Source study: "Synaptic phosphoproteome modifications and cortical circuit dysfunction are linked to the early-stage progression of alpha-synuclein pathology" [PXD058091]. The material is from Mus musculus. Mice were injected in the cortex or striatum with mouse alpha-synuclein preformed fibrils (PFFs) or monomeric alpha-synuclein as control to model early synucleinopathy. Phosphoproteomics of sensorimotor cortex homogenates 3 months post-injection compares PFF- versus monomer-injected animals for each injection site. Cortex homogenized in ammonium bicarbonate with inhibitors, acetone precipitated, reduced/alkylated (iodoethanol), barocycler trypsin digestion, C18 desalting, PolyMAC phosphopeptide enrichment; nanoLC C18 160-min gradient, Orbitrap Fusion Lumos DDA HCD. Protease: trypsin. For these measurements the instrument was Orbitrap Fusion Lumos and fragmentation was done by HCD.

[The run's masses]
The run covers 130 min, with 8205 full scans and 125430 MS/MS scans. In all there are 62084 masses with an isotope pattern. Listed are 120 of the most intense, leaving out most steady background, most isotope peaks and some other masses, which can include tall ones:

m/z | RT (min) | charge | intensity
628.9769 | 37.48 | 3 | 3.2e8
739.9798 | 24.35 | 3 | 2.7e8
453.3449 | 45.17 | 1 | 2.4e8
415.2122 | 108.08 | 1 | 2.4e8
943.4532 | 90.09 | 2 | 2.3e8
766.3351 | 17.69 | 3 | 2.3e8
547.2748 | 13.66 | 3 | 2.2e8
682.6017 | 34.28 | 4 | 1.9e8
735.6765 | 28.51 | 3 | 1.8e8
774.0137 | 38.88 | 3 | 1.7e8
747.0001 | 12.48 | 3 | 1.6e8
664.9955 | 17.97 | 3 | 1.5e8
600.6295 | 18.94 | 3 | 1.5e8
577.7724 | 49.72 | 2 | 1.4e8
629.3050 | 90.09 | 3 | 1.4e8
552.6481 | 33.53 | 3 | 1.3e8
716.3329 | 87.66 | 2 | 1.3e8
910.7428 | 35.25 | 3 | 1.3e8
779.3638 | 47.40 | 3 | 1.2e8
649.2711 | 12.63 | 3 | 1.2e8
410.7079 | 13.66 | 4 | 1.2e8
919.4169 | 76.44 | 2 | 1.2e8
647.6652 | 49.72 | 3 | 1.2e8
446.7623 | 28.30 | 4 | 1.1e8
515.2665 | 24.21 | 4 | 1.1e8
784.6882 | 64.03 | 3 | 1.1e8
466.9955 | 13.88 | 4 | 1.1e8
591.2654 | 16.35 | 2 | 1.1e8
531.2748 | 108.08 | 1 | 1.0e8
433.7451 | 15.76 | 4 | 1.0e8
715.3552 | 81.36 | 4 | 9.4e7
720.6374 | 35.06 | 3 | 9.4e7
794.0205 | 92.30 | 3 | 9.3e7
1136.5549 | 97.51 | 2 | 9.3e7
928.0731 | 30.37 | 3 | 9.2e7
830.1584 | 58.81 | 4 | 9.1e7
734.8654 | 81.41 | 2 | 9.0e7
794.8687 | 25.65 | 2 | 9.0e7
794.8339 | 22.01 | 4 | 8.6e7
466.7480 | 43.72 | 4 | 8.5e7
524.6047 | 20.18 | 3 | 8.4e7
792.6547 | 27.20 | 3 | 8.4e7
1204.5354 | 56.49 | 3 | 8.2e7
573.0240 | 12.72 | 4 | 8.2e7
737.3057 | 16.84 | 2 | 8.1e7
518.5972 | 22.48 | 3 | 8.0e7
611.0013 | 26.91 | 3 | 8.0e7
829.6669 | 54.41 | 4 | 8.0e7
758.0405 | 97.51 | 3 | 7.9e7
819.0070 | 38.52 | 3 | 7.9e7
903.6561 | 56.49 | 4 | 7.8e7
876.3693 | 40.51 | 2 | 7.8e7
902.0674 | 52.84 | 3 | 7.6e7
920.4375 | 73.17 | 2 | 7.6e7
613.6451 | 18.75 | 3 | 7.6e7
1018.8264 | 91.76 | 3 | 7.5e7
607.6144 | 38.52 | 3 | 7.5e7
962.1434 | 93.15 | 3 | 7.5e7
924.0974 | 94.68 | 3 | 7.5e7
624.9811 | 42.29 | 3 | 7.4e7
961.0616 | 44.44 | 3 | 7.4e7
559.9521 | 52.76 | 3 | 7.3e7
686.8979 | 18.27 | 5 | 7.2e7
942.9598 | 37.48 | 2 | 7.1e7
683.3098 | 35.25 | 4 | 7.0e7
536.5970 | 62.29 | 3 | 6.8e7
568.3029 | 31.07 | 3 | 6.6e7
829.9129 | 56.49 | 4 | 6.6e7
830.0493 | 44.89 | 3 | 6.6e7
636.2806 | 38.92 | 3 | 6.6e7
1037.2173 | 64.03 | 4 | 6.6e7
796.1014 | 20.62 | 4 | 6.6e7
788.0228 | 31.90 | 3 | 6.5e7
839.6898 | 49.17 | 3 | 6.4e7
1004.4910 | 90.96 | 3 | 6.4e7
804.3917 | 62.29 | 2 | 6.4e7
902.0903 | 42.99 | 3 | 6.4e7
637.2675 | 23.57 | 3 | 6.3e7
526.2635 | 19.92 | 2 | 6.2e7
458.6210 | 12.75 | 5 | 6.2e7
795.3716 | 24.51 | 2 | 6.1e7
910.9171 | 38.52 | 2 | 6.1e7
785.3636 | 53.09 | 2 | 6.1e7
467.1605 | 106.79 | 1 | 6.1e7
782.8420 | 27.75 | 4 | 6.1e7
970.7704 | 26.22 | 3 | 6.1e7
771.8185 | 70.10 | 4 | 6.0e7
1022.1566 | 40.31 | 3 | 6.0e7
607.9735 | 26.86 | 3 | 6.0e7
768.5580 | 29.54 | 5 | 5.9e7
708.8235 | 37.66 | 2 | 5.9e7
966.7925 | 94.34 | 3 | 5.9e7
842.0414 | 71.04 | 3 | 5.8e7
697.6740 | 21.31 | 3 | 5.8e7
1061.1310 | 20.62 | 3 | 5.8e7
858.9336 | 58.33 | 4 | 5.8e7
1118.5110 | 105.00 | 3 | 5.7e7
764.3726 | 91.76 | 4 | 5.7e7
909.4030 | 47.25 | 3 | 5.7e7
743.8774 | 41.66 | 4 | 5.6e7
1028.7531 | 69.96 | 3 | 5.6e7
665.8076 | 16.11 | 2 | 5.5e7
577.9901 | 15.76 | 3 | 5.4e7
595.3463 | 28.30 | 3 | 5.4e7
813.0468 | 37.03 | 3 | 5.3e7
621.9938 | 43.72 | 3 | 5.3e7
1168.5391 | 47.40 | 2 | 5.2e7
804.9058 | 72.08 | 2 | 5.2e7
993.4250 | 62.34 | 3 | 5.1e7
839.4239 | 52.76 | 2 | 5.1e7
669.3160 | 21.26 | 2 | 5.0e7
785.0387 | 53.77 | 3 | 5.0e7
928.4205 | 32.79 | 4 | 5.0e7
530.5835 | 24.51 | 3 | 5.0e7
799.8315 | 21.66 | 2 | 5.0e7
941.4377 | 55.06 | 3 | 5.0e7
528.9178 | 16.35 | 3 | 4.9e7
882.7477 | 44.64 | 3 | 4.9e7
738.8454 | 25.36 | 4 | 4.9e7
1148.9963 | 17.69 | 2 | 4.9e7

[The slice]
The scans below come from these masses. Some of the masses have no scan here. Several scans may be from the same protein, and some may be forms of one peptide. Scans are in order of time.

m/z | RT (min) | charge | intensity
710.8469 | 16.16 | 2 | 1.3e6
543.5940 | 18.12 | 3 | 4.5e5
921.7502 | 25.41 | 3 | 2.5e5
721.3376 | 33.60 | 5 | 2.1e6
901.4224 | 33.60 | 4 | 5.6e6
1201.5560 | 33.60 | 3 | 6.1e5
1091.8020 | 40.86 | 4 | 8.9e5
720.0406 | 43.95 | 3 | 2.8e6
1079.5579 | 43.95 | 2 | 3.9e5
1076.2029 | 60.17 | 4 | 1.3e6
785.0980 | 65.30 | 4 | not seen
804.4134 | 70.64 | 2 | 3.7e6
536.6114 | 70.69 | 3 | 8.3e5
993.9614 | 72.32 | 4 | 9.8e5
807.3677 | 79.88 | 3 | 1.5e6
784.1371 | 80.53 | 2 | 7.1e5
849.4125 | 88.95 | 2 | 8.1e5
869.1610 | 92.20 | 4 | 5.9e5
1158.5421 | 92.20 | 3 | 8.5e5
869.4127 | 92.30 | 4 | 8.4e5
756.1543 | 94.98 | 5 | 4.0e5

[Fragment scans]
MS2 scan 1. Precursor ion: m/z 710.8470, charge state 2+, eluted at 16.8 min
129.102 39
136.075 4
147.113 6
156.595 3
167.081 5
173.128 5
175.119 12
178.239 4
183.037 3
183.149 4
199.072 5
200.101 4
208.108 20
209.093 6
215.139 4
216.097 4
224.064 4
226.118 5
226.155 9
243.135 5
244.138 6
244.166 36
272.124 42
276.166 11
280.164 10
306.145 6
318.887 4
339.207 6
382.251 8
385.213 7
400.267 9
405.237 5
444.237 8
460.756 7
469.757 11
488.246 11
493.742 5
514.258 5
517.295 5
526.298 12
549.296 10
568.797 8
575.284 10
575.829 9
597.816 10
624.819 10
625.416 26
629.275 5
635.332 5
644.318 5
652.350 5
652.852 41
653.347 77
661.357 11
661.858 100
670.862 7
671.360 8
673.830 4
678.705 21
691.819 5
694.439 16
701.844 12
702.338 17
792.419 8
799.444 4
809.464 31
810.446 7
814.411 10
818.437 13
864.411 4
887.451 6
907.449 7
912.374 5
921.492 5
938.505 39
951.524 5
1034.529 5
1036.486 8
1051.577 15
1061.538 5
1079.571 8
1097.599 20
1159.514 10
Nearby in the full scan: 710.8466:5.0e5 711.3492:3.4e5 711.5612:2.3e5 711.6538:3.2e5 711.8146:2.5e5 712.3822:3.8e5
Peaks accounted for: 661.86 prec-H3PO4 2+, 272.12 b3, 938.51 y8-H3PO4, 129.10 y1-H2O, 244.17 y2, 809.46 y7-H3PO4, 625.42 y5, 702.34 prec-NH3 2+, 694.44 y6-H3PO4, 1051.58 y9-H3PO4, 526.30 y9-H3PO4 2+, 701.84 prec-H2O 2+, 469.76 y8-H3PO4 2+, 1159.51 b10-H2O, 575.28 y9 2+, 624.82 y10 2+, 400.27 y3, 575.83 y10-H3PO4 2+, 226.16 y2-H2O, 792.42 y6, 1036.49 y8, 385.21 b4, 907.45 y7, 147.11 y1, 405.24 y7-H3PO4 2+, 514.26 b5, 629.28 b6, 243.14 internal LE, 673.83 y11-NH3 2+, 215.14 internal LE-CO
Peptide: GDVLEDS(+79.97)PKRPK (0.99)

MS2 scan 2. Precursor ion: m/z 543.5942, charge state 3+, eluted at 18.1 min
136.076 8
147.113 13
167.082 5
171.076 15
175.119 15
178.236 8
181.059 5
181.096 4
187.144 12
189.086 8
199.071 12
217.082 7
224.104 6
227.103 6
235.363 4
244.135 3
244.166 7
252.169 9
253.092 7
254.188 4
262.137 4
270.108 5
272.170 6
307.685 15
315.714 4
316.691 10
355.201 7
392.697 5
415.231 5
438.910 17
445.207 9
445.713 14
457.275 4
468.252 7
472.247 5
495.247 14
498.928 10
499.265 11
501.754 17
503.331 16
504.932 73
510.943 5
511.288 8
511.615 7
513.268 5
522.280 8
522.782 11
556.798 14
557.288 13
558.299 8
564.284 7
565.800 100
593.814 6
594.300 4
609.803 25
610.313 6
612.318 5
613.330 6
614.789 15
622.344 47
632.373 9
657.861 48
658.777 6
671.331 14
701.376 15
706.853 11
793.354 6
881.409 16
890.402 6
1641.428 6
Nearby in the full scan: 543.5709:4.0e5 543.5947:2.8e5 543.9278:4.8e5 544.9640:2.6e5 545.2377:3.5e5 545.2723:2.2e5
Peaks accounted for: 565.80 y10-H3PO4 2+, 657.86 y12-H3PO4 2+, 622.34 y11-H3PO4 2+, 503.33 y4, 701.38 y13-H3PO4 2+, 614.79 y10 2+, 307.69 y5-H2O 2+, 671.33 y11 2+, 147.11 y1, 199.07 b2-H2O, 706.85 y12 2+, 316.69 y5 2+, 632.37 y5, 252.17 y4 2+, 189.09 a2, 522.28 y9-H3PO4 2+, 217.08 b2, 270.11 b3-H2O
Peptide: ESALSRAS(+79.97)DESLRK (0.90); or ESALS(+79.97)RASDESLRK (0.10)

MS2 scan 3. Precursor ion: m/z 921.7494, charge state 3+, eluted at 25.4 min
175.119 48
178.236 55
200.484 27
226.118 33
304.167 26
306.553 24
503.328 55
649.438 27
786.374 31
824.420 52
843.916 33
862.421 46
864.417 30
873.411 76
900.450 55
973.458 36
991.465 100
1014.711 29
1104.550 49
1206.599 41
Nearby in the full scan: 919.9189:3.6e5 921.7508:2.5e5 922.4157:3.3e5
Peaks accounted for: 991.47 y15 2+, 175.12 y1, 1206.60 b13, 226.12 b3, 304.17 y2
Peptide: GPAQPGSADAEKPFY(+79.97)VNVEFHHER at M+1 (0.50); or GPAQ(+0.98)PGSADAEKPFY(+79.97)VNVEFHHER (0.05); or something else (0.45)

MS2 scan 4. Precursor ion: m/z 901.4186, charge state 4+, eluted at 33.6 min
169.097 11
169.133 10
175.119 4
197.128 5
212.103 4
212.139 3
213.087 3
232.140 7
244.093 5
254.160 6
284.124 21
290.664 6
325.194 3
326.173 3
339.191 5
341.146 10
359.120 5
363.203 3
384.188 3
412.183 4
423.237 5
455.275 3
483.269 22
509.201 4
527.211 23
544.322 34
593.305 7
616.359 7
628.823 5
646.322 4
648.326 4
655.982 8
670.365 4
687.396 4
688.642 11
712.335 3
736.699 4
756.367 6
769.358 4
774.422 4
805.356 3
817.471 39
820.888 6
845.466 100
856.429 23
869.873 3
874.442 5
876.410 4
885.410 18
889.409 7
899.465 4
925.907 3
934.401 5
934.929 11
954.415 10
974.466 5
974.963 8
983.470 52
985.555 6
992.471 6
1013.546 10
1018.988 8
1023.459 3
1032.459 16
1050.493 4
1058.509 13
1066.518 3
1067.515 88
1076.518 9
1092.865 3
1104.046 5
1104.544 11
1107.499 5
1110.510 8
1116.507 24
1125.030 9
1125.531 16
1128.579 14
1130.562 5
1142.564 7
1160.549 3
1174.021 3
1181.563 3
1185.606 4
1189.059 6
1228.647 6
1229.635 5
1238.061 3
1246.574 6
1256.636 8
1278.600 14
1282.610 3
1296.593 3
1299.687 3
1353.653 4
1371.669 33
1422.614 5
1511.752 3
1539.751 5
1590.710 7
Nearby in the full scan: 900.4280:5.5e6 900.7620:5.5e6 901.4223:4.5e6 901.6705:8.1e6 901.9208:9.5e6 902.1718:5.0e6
Peaks accounted for: 845.47 b9, 1067.52 y21-H3PO4 2+, 983.47 y19-H3PO4 2+, 817.47 a9, 544.32 y5, 1371.67 b15, 1116.51 y21 2+, 527.21 internal PADGAD, 856.43 y9-H3PO4, 483.27 b5, 284.12 internal PAD, 885.41 y17-H3PO4 2+, 1032.46 y19 2+, 1125.53 y22-H3PO4 2+ 13C, 1128.58 b12, 934.93 y18-H3PO4 2+, 169.10 internal AP, 688.64 y19 3+, 169.13 internal PV-CO, 341.15 internal PADG, 954.42 y9, 1013.55 b11, 1125.03 y22-H3PO4 2+, 1018.99 y20-H3PO4 2+, 1256.64 b14, 593.31 b13 2+, 232.14 y2, 616.36 internal PRPPPA, 1189.06 y24-H3PO4 2+, 985.56 a11, 756.37 y15-H3PO4 2+, 820.89 y16-H3PO4 2+, 1228.65 a14, 254.16 internal PR, 290.66 b6 2+, 1246.57 y25-H3PO4 2+, 197.13 internal PV, 359.12 internal DGAD, 244.09 internal ADG, 628.82 b14 2+, 1107.50 y21-H2O 2+, 339.19 b7 2+, 934.40 y17 2+, 423.24 b9 2+, 1539.75 b17, 670.37 y7-H3PO4, 1185.61 b13, 412.18 internal PADGA, 175.12 y1, 212.10 b3-H2O, 774.42 b8, 1353.65 b28 2+, 648.33 y13-H3PO4 2+, 1160.55 y23-H3PO4 2+, 1174.02 y22 2+, 1238.06 y24 2+, 326.17 internal PVE, 363.20 internal PPPA, 805.36 y15 2+, 1023.46 y19-H2O 2+, 455.28 a5, 213.09 internal DP, 869.87 y16 2+
Peptide: ASAPRPPPAPADGADPAPVEESEARPDGEGS(+79.97)PSKGR (0.98)

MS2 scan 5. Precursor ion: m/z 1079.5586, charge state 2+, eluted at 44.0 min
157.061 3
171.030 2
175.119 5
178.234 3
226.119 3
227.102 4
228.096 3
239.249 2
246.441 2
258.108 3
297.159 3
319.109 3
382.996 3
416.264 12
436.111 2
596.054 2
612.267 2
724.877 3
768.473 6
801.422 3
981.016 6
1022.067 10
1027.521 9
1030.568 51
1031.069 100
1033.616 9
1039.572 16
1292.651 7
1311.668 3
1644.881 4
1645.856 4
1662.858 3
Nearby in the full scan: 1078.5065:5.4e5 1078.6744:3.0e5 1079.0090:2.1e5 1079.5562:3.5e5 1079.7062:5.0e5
Peaks accounted for: 1031.07 prec-H3PO4 2+ 13C, 1030.57 prec-H3PO4 2+, 416.26 y3, 1027.52 y9, 1033.62 b9-H3PO4, 1292.65 y12-H3PO4, 768.47 b6, 175.12 y1, 1644.88 b15-H3PO4, 801.42 y7, 612.27 internal PEAQAD
Peptide: KLQLERPVS(+79.97)PEAQADLQR (0.90)

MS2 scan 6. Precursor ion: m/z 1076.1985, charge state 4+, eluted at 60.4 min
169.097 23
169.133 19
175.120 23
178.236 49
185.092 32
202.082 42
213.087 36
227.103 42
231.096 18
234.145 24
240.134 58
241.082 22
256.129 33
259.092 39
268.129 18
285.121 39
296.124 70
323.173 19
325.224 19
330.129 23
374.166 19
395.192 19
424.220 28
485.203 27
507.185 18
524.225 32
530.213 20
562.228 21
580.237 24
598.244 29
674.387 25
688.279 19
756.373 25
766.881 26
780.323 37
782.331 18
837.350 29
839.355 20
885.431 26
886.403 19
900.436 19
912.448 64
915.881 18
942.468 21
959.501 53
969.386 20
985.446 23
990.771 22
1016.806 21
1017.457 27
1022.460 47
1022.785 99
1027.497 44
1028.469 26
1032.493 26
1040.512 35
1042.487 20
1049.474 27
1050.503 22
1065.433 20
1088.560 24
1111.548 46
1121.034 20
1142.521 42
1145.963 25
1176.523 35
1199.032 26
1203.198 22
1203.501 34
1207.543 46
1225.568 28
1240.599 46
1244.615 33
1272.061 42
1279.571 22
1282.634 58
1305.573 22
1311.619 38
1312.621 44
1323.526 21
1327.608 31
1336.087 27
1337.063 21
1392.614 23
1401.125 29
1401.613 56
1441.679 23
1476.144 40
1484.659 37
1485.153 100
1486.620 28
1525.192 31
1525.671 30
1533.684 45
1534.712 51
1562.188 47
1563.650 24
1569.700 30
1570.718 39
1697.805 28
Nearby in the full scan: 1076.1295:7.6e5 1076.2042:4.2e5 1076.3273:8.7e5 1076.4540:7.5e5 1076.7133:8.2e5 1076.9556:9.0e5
Peaks accounted for: 1485.15 y27 2+ 13C, 1022.79 y28 3+ 13C, 912.45 y8, 1022.46 y28 3+, 1111.55 y10, 1240.60 y11, 1312.62 y12 13C, 202.08 b2, 1142.52 y21 2+, 1476.14 y27-NH3 2+, 285.12 b3-H3PO4, 1311.62 y12, 1484.66 y27 2+, 1040.51 y9, 1569.70 y14, 598.24 b6-H3PO4, 1697.81 y15, 1049.47 y19 2+, 1336.09 y24 2+, 756.37 y6, 330.13 internal AEE, 395.19 internal PPAE, 323.17 internal GPPA
Peptide: NST(+79.97)PSEPDSGQGPPAEEEEGEEEAAKEEAEAQGVRDHESL (0.75); or NSTPS(+79.97)EPDSGQGPPAEEEEGEEEAAKEEAEAQGVRDHESL (0.05); or something else (0.20)

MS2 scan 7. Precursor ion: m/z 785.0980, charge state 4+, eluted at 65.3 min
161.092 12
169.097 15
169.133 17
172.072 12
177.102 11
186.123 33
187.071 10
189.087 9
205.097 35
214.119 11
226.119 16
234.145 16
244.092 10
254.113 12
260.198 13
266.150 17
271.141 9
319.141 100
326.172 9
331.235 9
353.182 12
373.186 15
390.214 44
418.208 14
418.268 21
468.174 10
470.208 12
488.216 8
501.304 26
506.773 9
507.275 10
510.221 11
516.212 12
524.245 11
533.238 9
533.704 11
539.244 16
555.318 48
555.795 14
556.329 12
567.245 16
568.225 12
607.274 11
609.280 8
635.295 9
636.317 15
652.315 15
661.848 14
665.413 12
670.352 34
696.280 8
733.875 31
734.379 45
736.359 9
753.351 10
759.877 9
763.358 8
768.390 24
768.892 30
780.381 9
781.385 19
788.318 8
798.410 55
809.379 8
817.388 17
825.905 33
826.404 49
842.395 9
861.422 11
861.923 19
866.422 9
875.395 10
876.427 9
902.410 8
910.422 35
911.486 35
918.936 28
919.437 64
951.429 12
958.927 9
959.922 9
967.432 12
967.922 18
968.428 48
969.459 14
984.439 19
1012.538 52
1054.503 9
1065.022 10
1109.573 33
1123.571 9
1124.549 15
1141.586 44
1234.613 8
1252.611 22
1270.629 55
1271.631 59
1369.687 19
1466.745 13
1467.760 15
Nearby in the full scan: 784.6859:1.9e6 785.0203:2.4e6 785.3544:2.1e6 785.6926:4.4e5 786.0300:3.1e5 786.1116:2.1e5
Peaks accounted for: 1012.54 y9, 911.49 y8, 1109.57 y10, 501.30 y5, 1369.69 y12, 234.15 y2, 161.09 a2, 951.43 y24 3+, 507.28 y9 2+ 13C, 506.77 y9 2+, 189.09 b2, 842.40 y15 2+
Peptide: STPS(+79.97)WQRSEDSLADQMEPTC(+57.02)HLPAVSK (0.30); or STPSWQRSEDS(+79.97)LADQMEPTC(+57.02)HLPAVSK (0.20); or STPSWQRS(+79.97)EDSLADQMEPTC(+57.02)HLPAVSK (0.15); or ST(+79.97)PSWQRSEDSLADQMEPTC(+57.02)HLPAVSK (0.15); or something else (0.20)

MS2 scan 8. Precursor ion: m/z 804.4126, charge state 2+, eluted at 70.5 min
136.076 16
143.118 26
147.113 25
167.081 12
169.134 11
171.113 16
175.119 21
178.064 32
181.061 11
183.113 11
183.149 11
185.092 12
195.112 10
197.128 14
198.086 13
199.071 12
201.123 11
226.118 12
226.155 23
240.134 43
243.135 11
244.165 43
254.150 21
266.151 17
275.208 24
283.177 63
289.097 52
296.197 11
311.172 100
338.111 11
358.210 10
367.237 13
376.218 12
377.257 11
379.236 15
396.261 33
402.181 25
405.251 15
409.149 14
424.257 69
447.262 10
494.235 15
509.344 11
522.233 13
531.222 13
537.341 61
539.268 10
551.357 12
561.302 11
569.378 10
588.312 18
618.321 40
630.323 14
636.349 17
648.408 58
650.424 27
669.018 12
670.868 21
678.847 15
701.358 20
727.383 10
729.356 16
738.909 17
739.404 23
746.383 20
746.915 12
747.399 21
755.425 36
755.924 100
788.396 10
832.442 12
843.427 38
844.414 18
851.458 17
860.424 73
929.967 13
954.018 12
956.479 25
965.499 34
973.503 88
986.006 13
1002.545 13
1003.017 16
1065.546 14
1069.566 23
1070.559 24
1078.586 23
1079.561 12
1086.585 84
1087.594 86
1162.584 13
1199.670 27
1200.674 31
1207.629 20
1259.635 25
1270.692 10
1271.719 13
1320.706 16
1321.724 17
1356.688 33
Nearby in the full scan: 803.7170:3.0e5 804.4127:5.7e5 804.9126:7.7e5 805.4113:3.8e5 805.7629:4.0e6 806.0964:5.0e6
Peaks accounted for: 311.17 b4-H3PO4, 973.50 y9, 1087.59 y10 13C, 1086.59 y10, 860.42 y8, 424.26 b5-H3PO4, 537.34 b6-H3PO4, 240.13 b3-H3PO4, 618.32 y6, 755.43 prec-H3PO4 2+, 1200.67 y11 13C, 650.42 b7-H3PO4, 1199.67 y11, 143.12 a2, 147.11 y1, 956.48 y9-NH3, 275.21 y2, 1069.57 y10-NH3, 746.38 y7, 729.36 y7-NH3, 171.11 b2, 494.24 a5, 409.15 b4, 522.23 b5, 338.11 b3, 561.30 y5, 447.26 y4, 1270.69 y12
Peptide: GIS(+79.97)ALLLNQGNGDKK (0.99)

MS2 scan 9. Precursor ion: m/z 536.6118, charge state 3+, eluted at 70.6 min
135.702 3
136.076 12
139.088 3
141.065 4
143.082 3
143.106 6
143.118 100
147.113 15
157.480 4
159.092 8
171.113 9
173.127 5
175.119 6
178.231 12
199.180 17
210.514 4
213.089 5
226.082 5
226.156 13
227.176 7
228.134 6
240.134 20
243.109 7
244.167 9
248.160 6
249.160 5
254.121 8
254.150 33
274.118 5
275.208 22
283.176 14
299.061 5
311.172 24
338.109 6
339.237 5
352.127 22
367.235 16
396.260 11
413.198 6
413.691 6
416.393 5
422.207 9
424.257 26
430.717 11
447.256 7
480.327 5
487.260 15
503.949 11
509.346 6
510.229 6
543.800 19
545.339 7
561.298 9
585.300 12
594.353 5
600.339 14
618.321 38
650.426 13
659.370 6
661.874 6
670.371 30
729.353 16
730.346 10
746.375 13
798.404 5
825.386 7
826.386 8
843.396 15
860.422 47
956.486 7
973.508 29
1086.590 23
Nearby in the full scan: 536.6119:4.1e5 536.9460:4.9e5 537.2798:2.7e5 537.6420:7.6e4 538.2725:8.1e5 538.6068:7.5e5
The same neutral mass as scan 8, at another charge and at about the same time. Shared peaks include that scan's y2, y4, y5, y6, y7, y8, y9 and y10.
Peaks accounted for: 143.12 a2, 860.42 y8, 618.32 y6, 670.37 y13-H3PO4 2+, 973.51 y9, 424.26 b5-H3PO4, 311.17 b4-H3PO4, 1086.59 y10, 275.21 y2, 352.13 internal IS(+79.97)A, 240.13 b3-H3PO4, 543.80 y10 2+, 199.18 internal LL-CO, 729.35 y7-NH3, 487.26 y9 2+, 843.40 y8-NH3, 147.11 y1, 600.34 y11 2+, 746.38 y7, 650.43 b7-H3PO4, 430.72 y8 2+, 503.95 prec-H3PO4 3+, 422.21 y8-NH3 2+, 171.11 b2, 561.30 y5, 243.11 internal NQ, 956.49 y9-NH3, 447.26 y4, 227.18 internal LL, 338.11 b3, 228.13 internal LN
Peptide: GIS(+79.97)ALLLNQGNGDKK (0.99)

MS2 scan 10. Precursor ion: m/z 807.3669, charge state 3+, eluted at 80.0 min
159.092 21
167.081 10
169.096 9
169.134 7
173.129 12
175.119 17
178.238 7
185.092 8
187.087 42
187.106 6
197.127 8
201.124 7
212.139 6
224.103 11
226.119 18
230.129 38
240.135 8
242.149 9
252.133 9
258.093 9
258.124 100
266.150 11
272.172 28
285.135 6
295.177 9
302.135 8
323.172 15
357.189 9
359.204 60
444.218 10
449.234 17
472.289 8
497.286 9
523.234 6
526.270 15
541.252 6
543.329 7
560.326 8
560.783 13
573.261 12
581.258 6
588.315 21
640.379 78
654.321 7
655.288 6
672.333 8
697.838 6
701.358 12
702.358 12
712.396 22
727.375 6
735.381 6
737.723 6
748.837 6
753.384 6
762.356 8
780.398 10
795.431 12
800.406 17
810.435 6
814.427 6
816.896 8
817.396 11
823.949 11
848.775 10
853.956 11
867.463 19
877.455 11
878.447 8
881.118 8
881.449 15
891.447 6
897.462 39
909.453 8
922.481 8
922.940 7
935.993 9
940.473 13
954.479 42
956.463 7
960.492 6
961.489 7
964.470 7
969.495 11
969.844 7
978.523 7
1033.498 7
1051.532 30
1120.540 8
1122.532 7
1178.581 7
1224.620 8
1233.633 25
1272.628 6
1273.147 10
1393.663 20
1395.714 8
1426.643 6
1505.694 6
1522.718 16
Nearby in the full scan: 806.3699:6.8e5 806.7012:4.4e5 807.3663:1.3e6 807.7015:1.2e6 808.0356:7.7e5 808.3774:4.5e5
Peaks accounted for: 258.12 b2, 640.38 y6, 359.20 y3, 954.48 y9, 897.46 y8, 230.13 a2, 1051.53 y10, 272.17 y2, 1233.63 y12-H3PO4, 159.09 imm. W, 1393.66 y13-H3PO4, 175.12 y1, 449.23 y8 2+, 1522.72 b14-H3PO4, 526.27 y10 2+, 560.78 y11-H3PO4 2+, 173.13 internal IS-CO, 444.22 b4, 167.08 internal SP-H2O, 357.19 b3, 169.10 internal PA, 242.15 internal IQ, 258.09 internal PC(+57.02), 252.13 internal PGP, 302.14 internal VSD, 185.09 internal SP, 472.29 y4, 672.33 b6, 654.32 b6-H2O, 201.12 internal IS, 543.33 y5, 187.11 internal VS
Peptide: AWVSDIQEC(+57.02)LS(+79.97)PGPC(+57.02)PAISPR (0.99)

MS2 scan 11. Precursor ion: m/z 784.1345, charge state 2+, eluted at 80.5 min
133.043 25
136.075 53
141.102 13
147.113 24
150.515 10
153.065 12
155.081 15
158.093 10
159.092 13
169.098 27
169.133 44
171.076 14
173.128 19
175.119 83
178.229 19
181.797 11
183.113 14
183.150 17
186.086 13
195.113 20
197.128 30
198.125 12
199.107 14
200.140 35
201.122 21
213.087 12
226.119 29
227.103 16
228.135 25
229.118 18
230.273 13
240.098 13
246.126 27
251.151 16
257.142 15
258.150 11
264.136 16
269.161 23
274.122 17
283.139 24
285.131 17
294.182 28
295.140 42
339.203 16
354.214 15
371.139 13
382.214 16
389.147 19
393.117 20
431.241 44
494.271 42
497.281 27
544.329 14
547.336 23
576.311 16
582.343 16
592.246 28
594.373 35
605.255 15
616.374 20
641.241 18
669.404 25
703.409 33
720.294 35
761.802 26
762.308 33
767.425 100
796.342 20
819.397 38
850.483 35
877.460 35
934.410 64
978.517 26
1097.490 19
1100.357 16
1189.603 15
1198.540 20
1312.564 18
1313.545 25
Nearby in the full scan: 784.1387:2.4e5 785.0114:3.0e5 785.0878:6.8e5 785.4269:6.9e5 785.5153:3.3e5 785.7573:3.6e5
Peaks accounted for: nothing assigned
Peptide: no reliable match

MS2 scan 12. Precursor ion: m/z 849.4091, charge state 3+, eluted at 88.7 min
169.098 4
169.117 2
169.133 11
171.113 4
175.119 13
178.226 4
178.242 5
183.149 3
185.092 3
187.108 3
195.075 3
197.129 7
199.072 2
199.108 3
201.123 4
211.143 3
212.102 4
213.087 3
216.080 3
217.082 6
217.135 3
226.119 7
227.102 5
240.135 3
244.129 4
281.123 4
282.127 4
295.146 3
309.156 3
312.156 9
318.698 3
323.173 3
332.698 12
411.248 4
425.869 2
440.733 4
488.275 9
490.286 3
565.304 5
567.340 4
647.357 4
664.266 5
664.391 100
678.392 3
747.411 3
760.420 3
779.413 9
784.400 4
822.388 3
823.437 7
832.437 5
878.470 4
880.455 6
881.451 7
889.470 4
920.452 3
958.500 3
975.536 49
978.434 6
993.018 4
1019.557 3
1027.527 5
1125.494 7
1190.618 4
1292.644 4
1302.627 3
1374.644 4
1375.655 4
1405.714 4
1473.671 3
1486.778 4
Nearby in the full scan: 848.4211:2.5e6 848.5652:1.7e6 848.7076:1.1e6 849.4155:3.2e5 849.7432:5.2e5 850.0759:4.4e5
Peaks accounted for: 664.39 y6, 975.54 y9, 175.12 y1, 332.70 y6 2+, 169.13 internal VP-CO, 779.41 y7, 312.16 internal DVP, 488.28 y9 2+, 881.45 b9-H3PO4 13C, 197.13 internal VP, 1125.49 b10, 978.43 b9, 880.46 b9-H3PO4, 217.08 internal TD, 1027.53 b10-H3PO4, 565.30 b6-H3PO4, 567.34 y5, 647.36 y6-NH3, 201.12 internal LS, 878.47 y8, 1375.66 b13-H3PO4 13C, 411.25 y3, 440.73 b9-H3PO4 2+, 212.10 internal PN, 1374.64 b13-H3PO4, 281.12 b3-H3PO4, 678.39 b7-H3PO4, 958.50 y9-NH3, 185.09 internal DP-CO, 295.15 y2-NH3, 213.09 internal DP, 199.07 internal TD-H2O
Peptide: S(+79.97)PNKGVLSDFMTDVPVDPGVVHR (0.85); or SPNKGVLS(+79.97)DFMTDVPVDPGVVHR (0.15)

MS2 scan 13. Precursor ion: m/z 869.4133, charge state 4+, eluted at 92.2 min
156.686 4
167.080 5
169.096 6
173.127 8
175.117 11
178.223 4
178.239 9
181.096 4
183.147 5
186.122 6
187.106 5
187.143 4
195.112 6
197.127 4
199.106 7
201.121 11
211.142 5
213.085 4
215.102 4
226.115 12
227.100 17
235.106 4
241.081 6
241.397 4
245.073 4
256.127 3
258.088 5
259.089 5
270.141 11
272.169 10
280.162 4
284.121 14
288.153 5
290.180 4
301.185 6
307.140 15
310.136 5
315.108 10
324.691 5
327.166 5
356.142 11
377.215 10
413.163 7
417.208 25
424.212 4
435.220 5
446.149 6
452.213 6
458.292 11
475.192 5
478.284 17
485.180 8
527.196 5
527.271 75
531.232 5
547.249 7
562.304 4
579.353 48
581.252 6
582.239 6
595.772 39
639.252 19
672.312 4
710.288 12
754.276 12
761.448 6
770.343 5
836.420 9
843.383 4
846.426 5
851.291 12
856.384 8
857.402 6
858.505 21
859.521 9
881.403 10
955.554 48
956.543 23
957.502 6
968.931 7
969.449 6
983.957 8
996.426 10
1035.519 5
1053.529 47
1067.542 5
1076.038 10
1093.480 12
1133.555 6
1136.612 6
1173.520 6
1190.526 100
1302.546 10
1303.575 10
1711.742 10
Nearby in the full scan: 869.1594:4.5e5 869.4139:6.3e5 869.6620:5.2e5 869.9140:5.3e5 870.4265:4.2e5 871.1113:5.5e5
Peaks accounted for: 527.27 y9 2+, 579.35 y5, 955.55 y9-H3PO4, 1053.53 y9, 858.51 y8-H3PO4, 478.28 y9-H3PO4 2+, 284.12 internal GPE, 226.12 internal GPA, 356.14 internal PEE, 175.12 y1, 1302.55 b11, 272.17 y2, 1711.74 b16, 315.11 b3, 485.18 internal PEEE, 856.38 b16 2+, 413.16 internal GPEE, 968.93 b19 2+, 581.25 internal PAGPEE, 761.45 y7-H3PO4, 446.15 b4, 1035.52 y9-H2O, 324.69 y6-H3PO4 2+, 475.19 internal PPLS(+79.97), 290.18 y5 2+
Peptide: GPC(+57.02)MLC(+57.02)FIVHSPSGPAPAGPEEEPPLS(+79.97)PPLPR at M+1 (0.90)

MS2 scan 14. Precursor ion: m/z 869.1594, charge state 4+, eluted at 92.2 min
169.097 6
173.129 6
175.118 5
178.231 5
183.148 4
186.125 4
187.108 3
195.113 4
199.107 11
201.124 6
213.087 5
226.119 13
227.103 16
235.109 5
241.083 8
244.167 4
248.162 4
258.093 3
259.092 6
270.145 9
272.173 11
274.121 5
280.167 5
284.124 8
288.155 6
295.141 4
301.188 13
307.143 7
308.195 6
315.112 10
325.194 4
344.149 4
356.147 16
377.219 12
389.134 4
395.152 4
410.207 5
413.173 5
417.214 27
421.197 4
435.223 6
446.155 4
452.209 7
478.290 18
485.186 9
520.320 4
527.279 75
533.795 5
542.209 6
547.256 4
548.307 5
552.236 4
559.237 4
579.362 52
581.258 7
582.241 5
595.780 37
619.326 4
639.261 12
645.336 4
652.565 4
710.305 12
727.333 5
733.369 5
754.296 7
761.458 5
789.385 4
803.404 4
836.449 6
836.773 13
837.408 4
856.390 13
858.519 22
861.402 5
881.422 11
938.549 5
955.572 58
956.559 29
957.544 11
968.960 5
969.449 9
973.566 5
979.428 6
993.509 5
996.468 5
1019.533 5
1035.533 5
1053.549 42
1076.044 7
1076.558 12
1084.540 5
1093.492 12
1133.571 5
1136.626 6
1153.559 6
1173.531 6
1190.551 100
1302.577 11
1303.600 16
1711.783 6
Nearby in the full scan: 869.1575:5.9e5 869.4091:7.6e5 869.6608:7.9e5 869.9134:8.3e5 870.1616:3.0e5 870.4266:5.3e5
Peaks accounted for: 527.28 y9 2+, 955.57 y9-H3PO4, 579.36 y5, 1053.55 y9, 858.52 y8-H3PO4, 478.29 y9-H3PO4 2+, 356.15 internal PEE, 856.39 b16 2+, 226.12 internal GPA, 272.17 y2, 1302.58 b11, 315.11 b3, 485.19 internal PEEE, 284.12 internal GPE, 581.26 internal PAGPEE, 1711.78 b16, 979.43 b8, 308.20 internal PPL, 968.96 b19 2+, 175.12 y1, 410.21 internal PSGPA, 582.24 internal PEEEP, 1035.53 y9-H2O, 761.46 y7-H3PO4, 559.24 b5, 446.16 b4, 552.24 internal MLC(+57.02)F, 389.13 internal PC(+57.02)M
Peptide: GPC(+57.02)MLC(+57.02)FIVHSPSGPAPAGPEEEPPLS(+79.97)PPLPR (0.90)

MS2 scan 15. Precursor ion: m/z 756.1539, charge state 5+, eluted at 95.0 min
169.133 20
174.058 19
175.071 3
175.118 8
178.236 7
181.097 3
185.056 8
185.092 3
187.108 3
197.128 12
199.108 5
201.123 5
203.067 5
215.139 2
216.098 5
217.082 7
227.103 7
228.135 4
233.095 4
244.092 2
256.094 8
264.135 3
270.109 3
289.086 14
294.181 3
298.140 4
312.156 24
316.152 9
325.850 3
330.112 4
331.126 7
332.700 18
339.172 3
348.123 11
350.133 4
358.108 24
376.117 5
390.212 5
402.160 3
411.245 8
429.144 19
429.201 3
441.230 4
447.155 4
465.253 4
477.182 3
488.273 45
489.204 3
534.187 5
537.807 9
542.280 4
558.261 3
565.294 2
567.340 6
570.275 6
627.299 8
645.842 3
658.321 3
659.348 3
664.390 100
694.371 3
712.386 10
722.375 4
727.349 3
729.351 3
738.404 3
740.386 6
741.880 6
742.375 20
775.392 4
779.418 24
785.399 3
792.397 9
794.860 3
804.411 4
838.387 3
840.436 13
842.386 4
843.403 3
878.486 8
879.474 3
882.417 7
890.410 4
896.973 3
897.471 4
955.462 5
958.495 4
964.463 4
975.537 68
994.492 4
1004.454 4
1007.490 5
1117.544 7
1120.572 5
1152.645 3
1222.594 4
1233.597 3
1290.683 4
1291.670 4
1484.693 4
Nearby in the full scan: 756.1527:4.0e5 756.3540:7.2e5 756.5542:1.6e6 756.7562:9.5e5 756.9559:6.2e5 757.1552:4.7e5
Compared with scan 12, this peptide measures about 1230.53 Da heavier. Recurring here: that scan's y3, y5, y6, y6 2+, y7, y8, y9 and y9 2+.
Peaks accounted for: 664.39 y6, 975.54 y9, 488.27 y9 2+, 312.16 internal DVP, 779.42 y7, 358.11 b3-H2O, 169.13 internal VP-CO, 429.14 b4-H2O, 174.06 b1, 332.70 y6 2+, 289.09 b2, 197.13 internal VP, 348.12 a3, 537.81 y10 2+, 316.15 internal LSD, 175.12 y1, 411.25 y3, 878.49 y8, 185.06 internal DS-H2O, 217.08 internal TD, 331.13 internal SQD, 567.34 y5, 376.12 b3, 216.10 internal SQ, 203.07 internal DS, 201.12 internal LS, 534.19 b5, 390.21 y7 2+, 350.13 internal SDF, 447.16 b4, 228.14 internal IN, 233.10 internal MT, 298.14 internal LSD-H2O, 1290.68 y12, 645.84 y12 2+, 402.16 internal ASQD, 325.85 y9 3+, 175.07 internal DS-CO, 270.11 internal DPG, 244.09 internal QD
Peptide: (+42.01)-MDSASQDINLNS(+79.97)PNKGVLSDFMTDVPVDPGVVHR (0.65); or (+42.01)-MDSASQDINLNSPNKGVLS(+79.97)DFMTDVPVDPGVVHR (0.20)

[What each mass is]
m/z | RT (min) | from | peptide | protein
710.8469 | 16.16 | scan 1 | GDVLEDS(+79.97)PKRPK | Hdgf
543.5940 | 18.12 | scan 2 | ESALSRAS(+79.97)DESLRK (site uncertain) | Slc20a2
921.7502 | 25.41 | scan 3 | GPAQPGSADAEKPFY(+79.97)VNVEFHHER at M+1 (uncertain) | Bcr, if the peptide is right
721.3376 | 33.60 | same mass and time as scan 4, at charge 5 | ASAPRPPPAPADGADPAPVEESEARPDGEGS(+79.97)PSKGR | Bcr
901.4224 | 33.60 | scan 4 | ASAPRPPPAPADGADPAPVEESEARPDGEGS(+79.97)PSKGR | Bcr
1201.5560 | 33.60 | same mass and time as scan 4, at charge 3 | ASAPRPPPAPADGADPAPVEESEARPDGEGS(+79.97)PSKGR | Bcr
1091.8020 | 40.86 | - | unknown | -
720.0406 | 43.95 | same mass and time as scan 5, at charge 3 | KLQLERPVS(+79.97)PEAQADLQR | Nhsl3
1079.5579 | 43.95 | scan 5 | KLQLERPVS(+79.97)PEAQADLQR | Nhsl3
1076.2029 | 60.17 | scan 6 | NST(+79.97)PSEPDSGQGPPAEEEEGEEEAAKEEAEAQGVRDHESL (site uncertain) | Hdgf
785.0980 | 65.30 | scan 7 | STPS(+79.97)WQRSEDSLADQMEPTC(+57.02)HLPAVSK (only a guess) | Sipa1l1, if the peptide is right
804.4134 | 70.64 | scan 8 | GIS(+79.97)ALLLNQGNGDKK | Slc8a2
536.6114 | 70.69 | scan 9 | GIS(+79.97)ALLLNQGNGDKK | Slc8a2
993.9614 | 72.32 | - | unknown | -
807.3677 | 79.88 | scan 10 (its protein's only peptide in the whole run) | AWVSDIQEC(+57.02)LS(+79.97)PGPC(+57.02)PAISPR | Sh2b1 (rests on one peptide)
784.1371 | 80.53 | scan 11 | unknown | -
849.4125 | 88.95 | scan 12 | S(+79.97)PNKGVLSDFMTDVPVDPGVVHR (site uncertain) | Tpd52l2
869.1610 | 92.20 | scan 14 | GPC(+57.02)MLC(+57.02)FIVHSPSGPAPAGPEEEPPLS(+79.97)PPLPR | RIKEN cDNA B630019K06 gene (Q7TNS5)
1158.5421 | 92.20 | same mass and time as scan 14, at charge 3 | GPC(+57.02)MLC(+57.02)FIVHSPSGPAPAGPEEEPPLS(+79.97)PPLPR | RIKEN cDNA B630019K06 gene (Q7TNS5)
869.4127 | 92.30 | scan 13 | GPC(+57.02)MLC(+57.02)FIVHSPSGPAPAGPEEEPPLS(+79.97)PPLPR at M+1 | RIKEN cDNA B630019K06 gene (Q7TNS5)
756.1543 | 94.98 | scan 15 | (+42.01)-MDSASQDINLNS(+79.97)PNKGVLSDFMTDVPVDPGVVHR (site uncertain) | Tpd52l2

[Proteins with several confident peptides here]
- Scans 1 and 6: 2 peptides of Hepatoma-derived growth factor (Hdgf, P51859). These scans cover residues 159-170 and 198-237 of its 237 residues.
- Scans 12 and 15: 2 peptides of Tumor protein D54 (Tpd52l2, Q9CYZ2). These scans cover residues 1-34 of its 220 residues.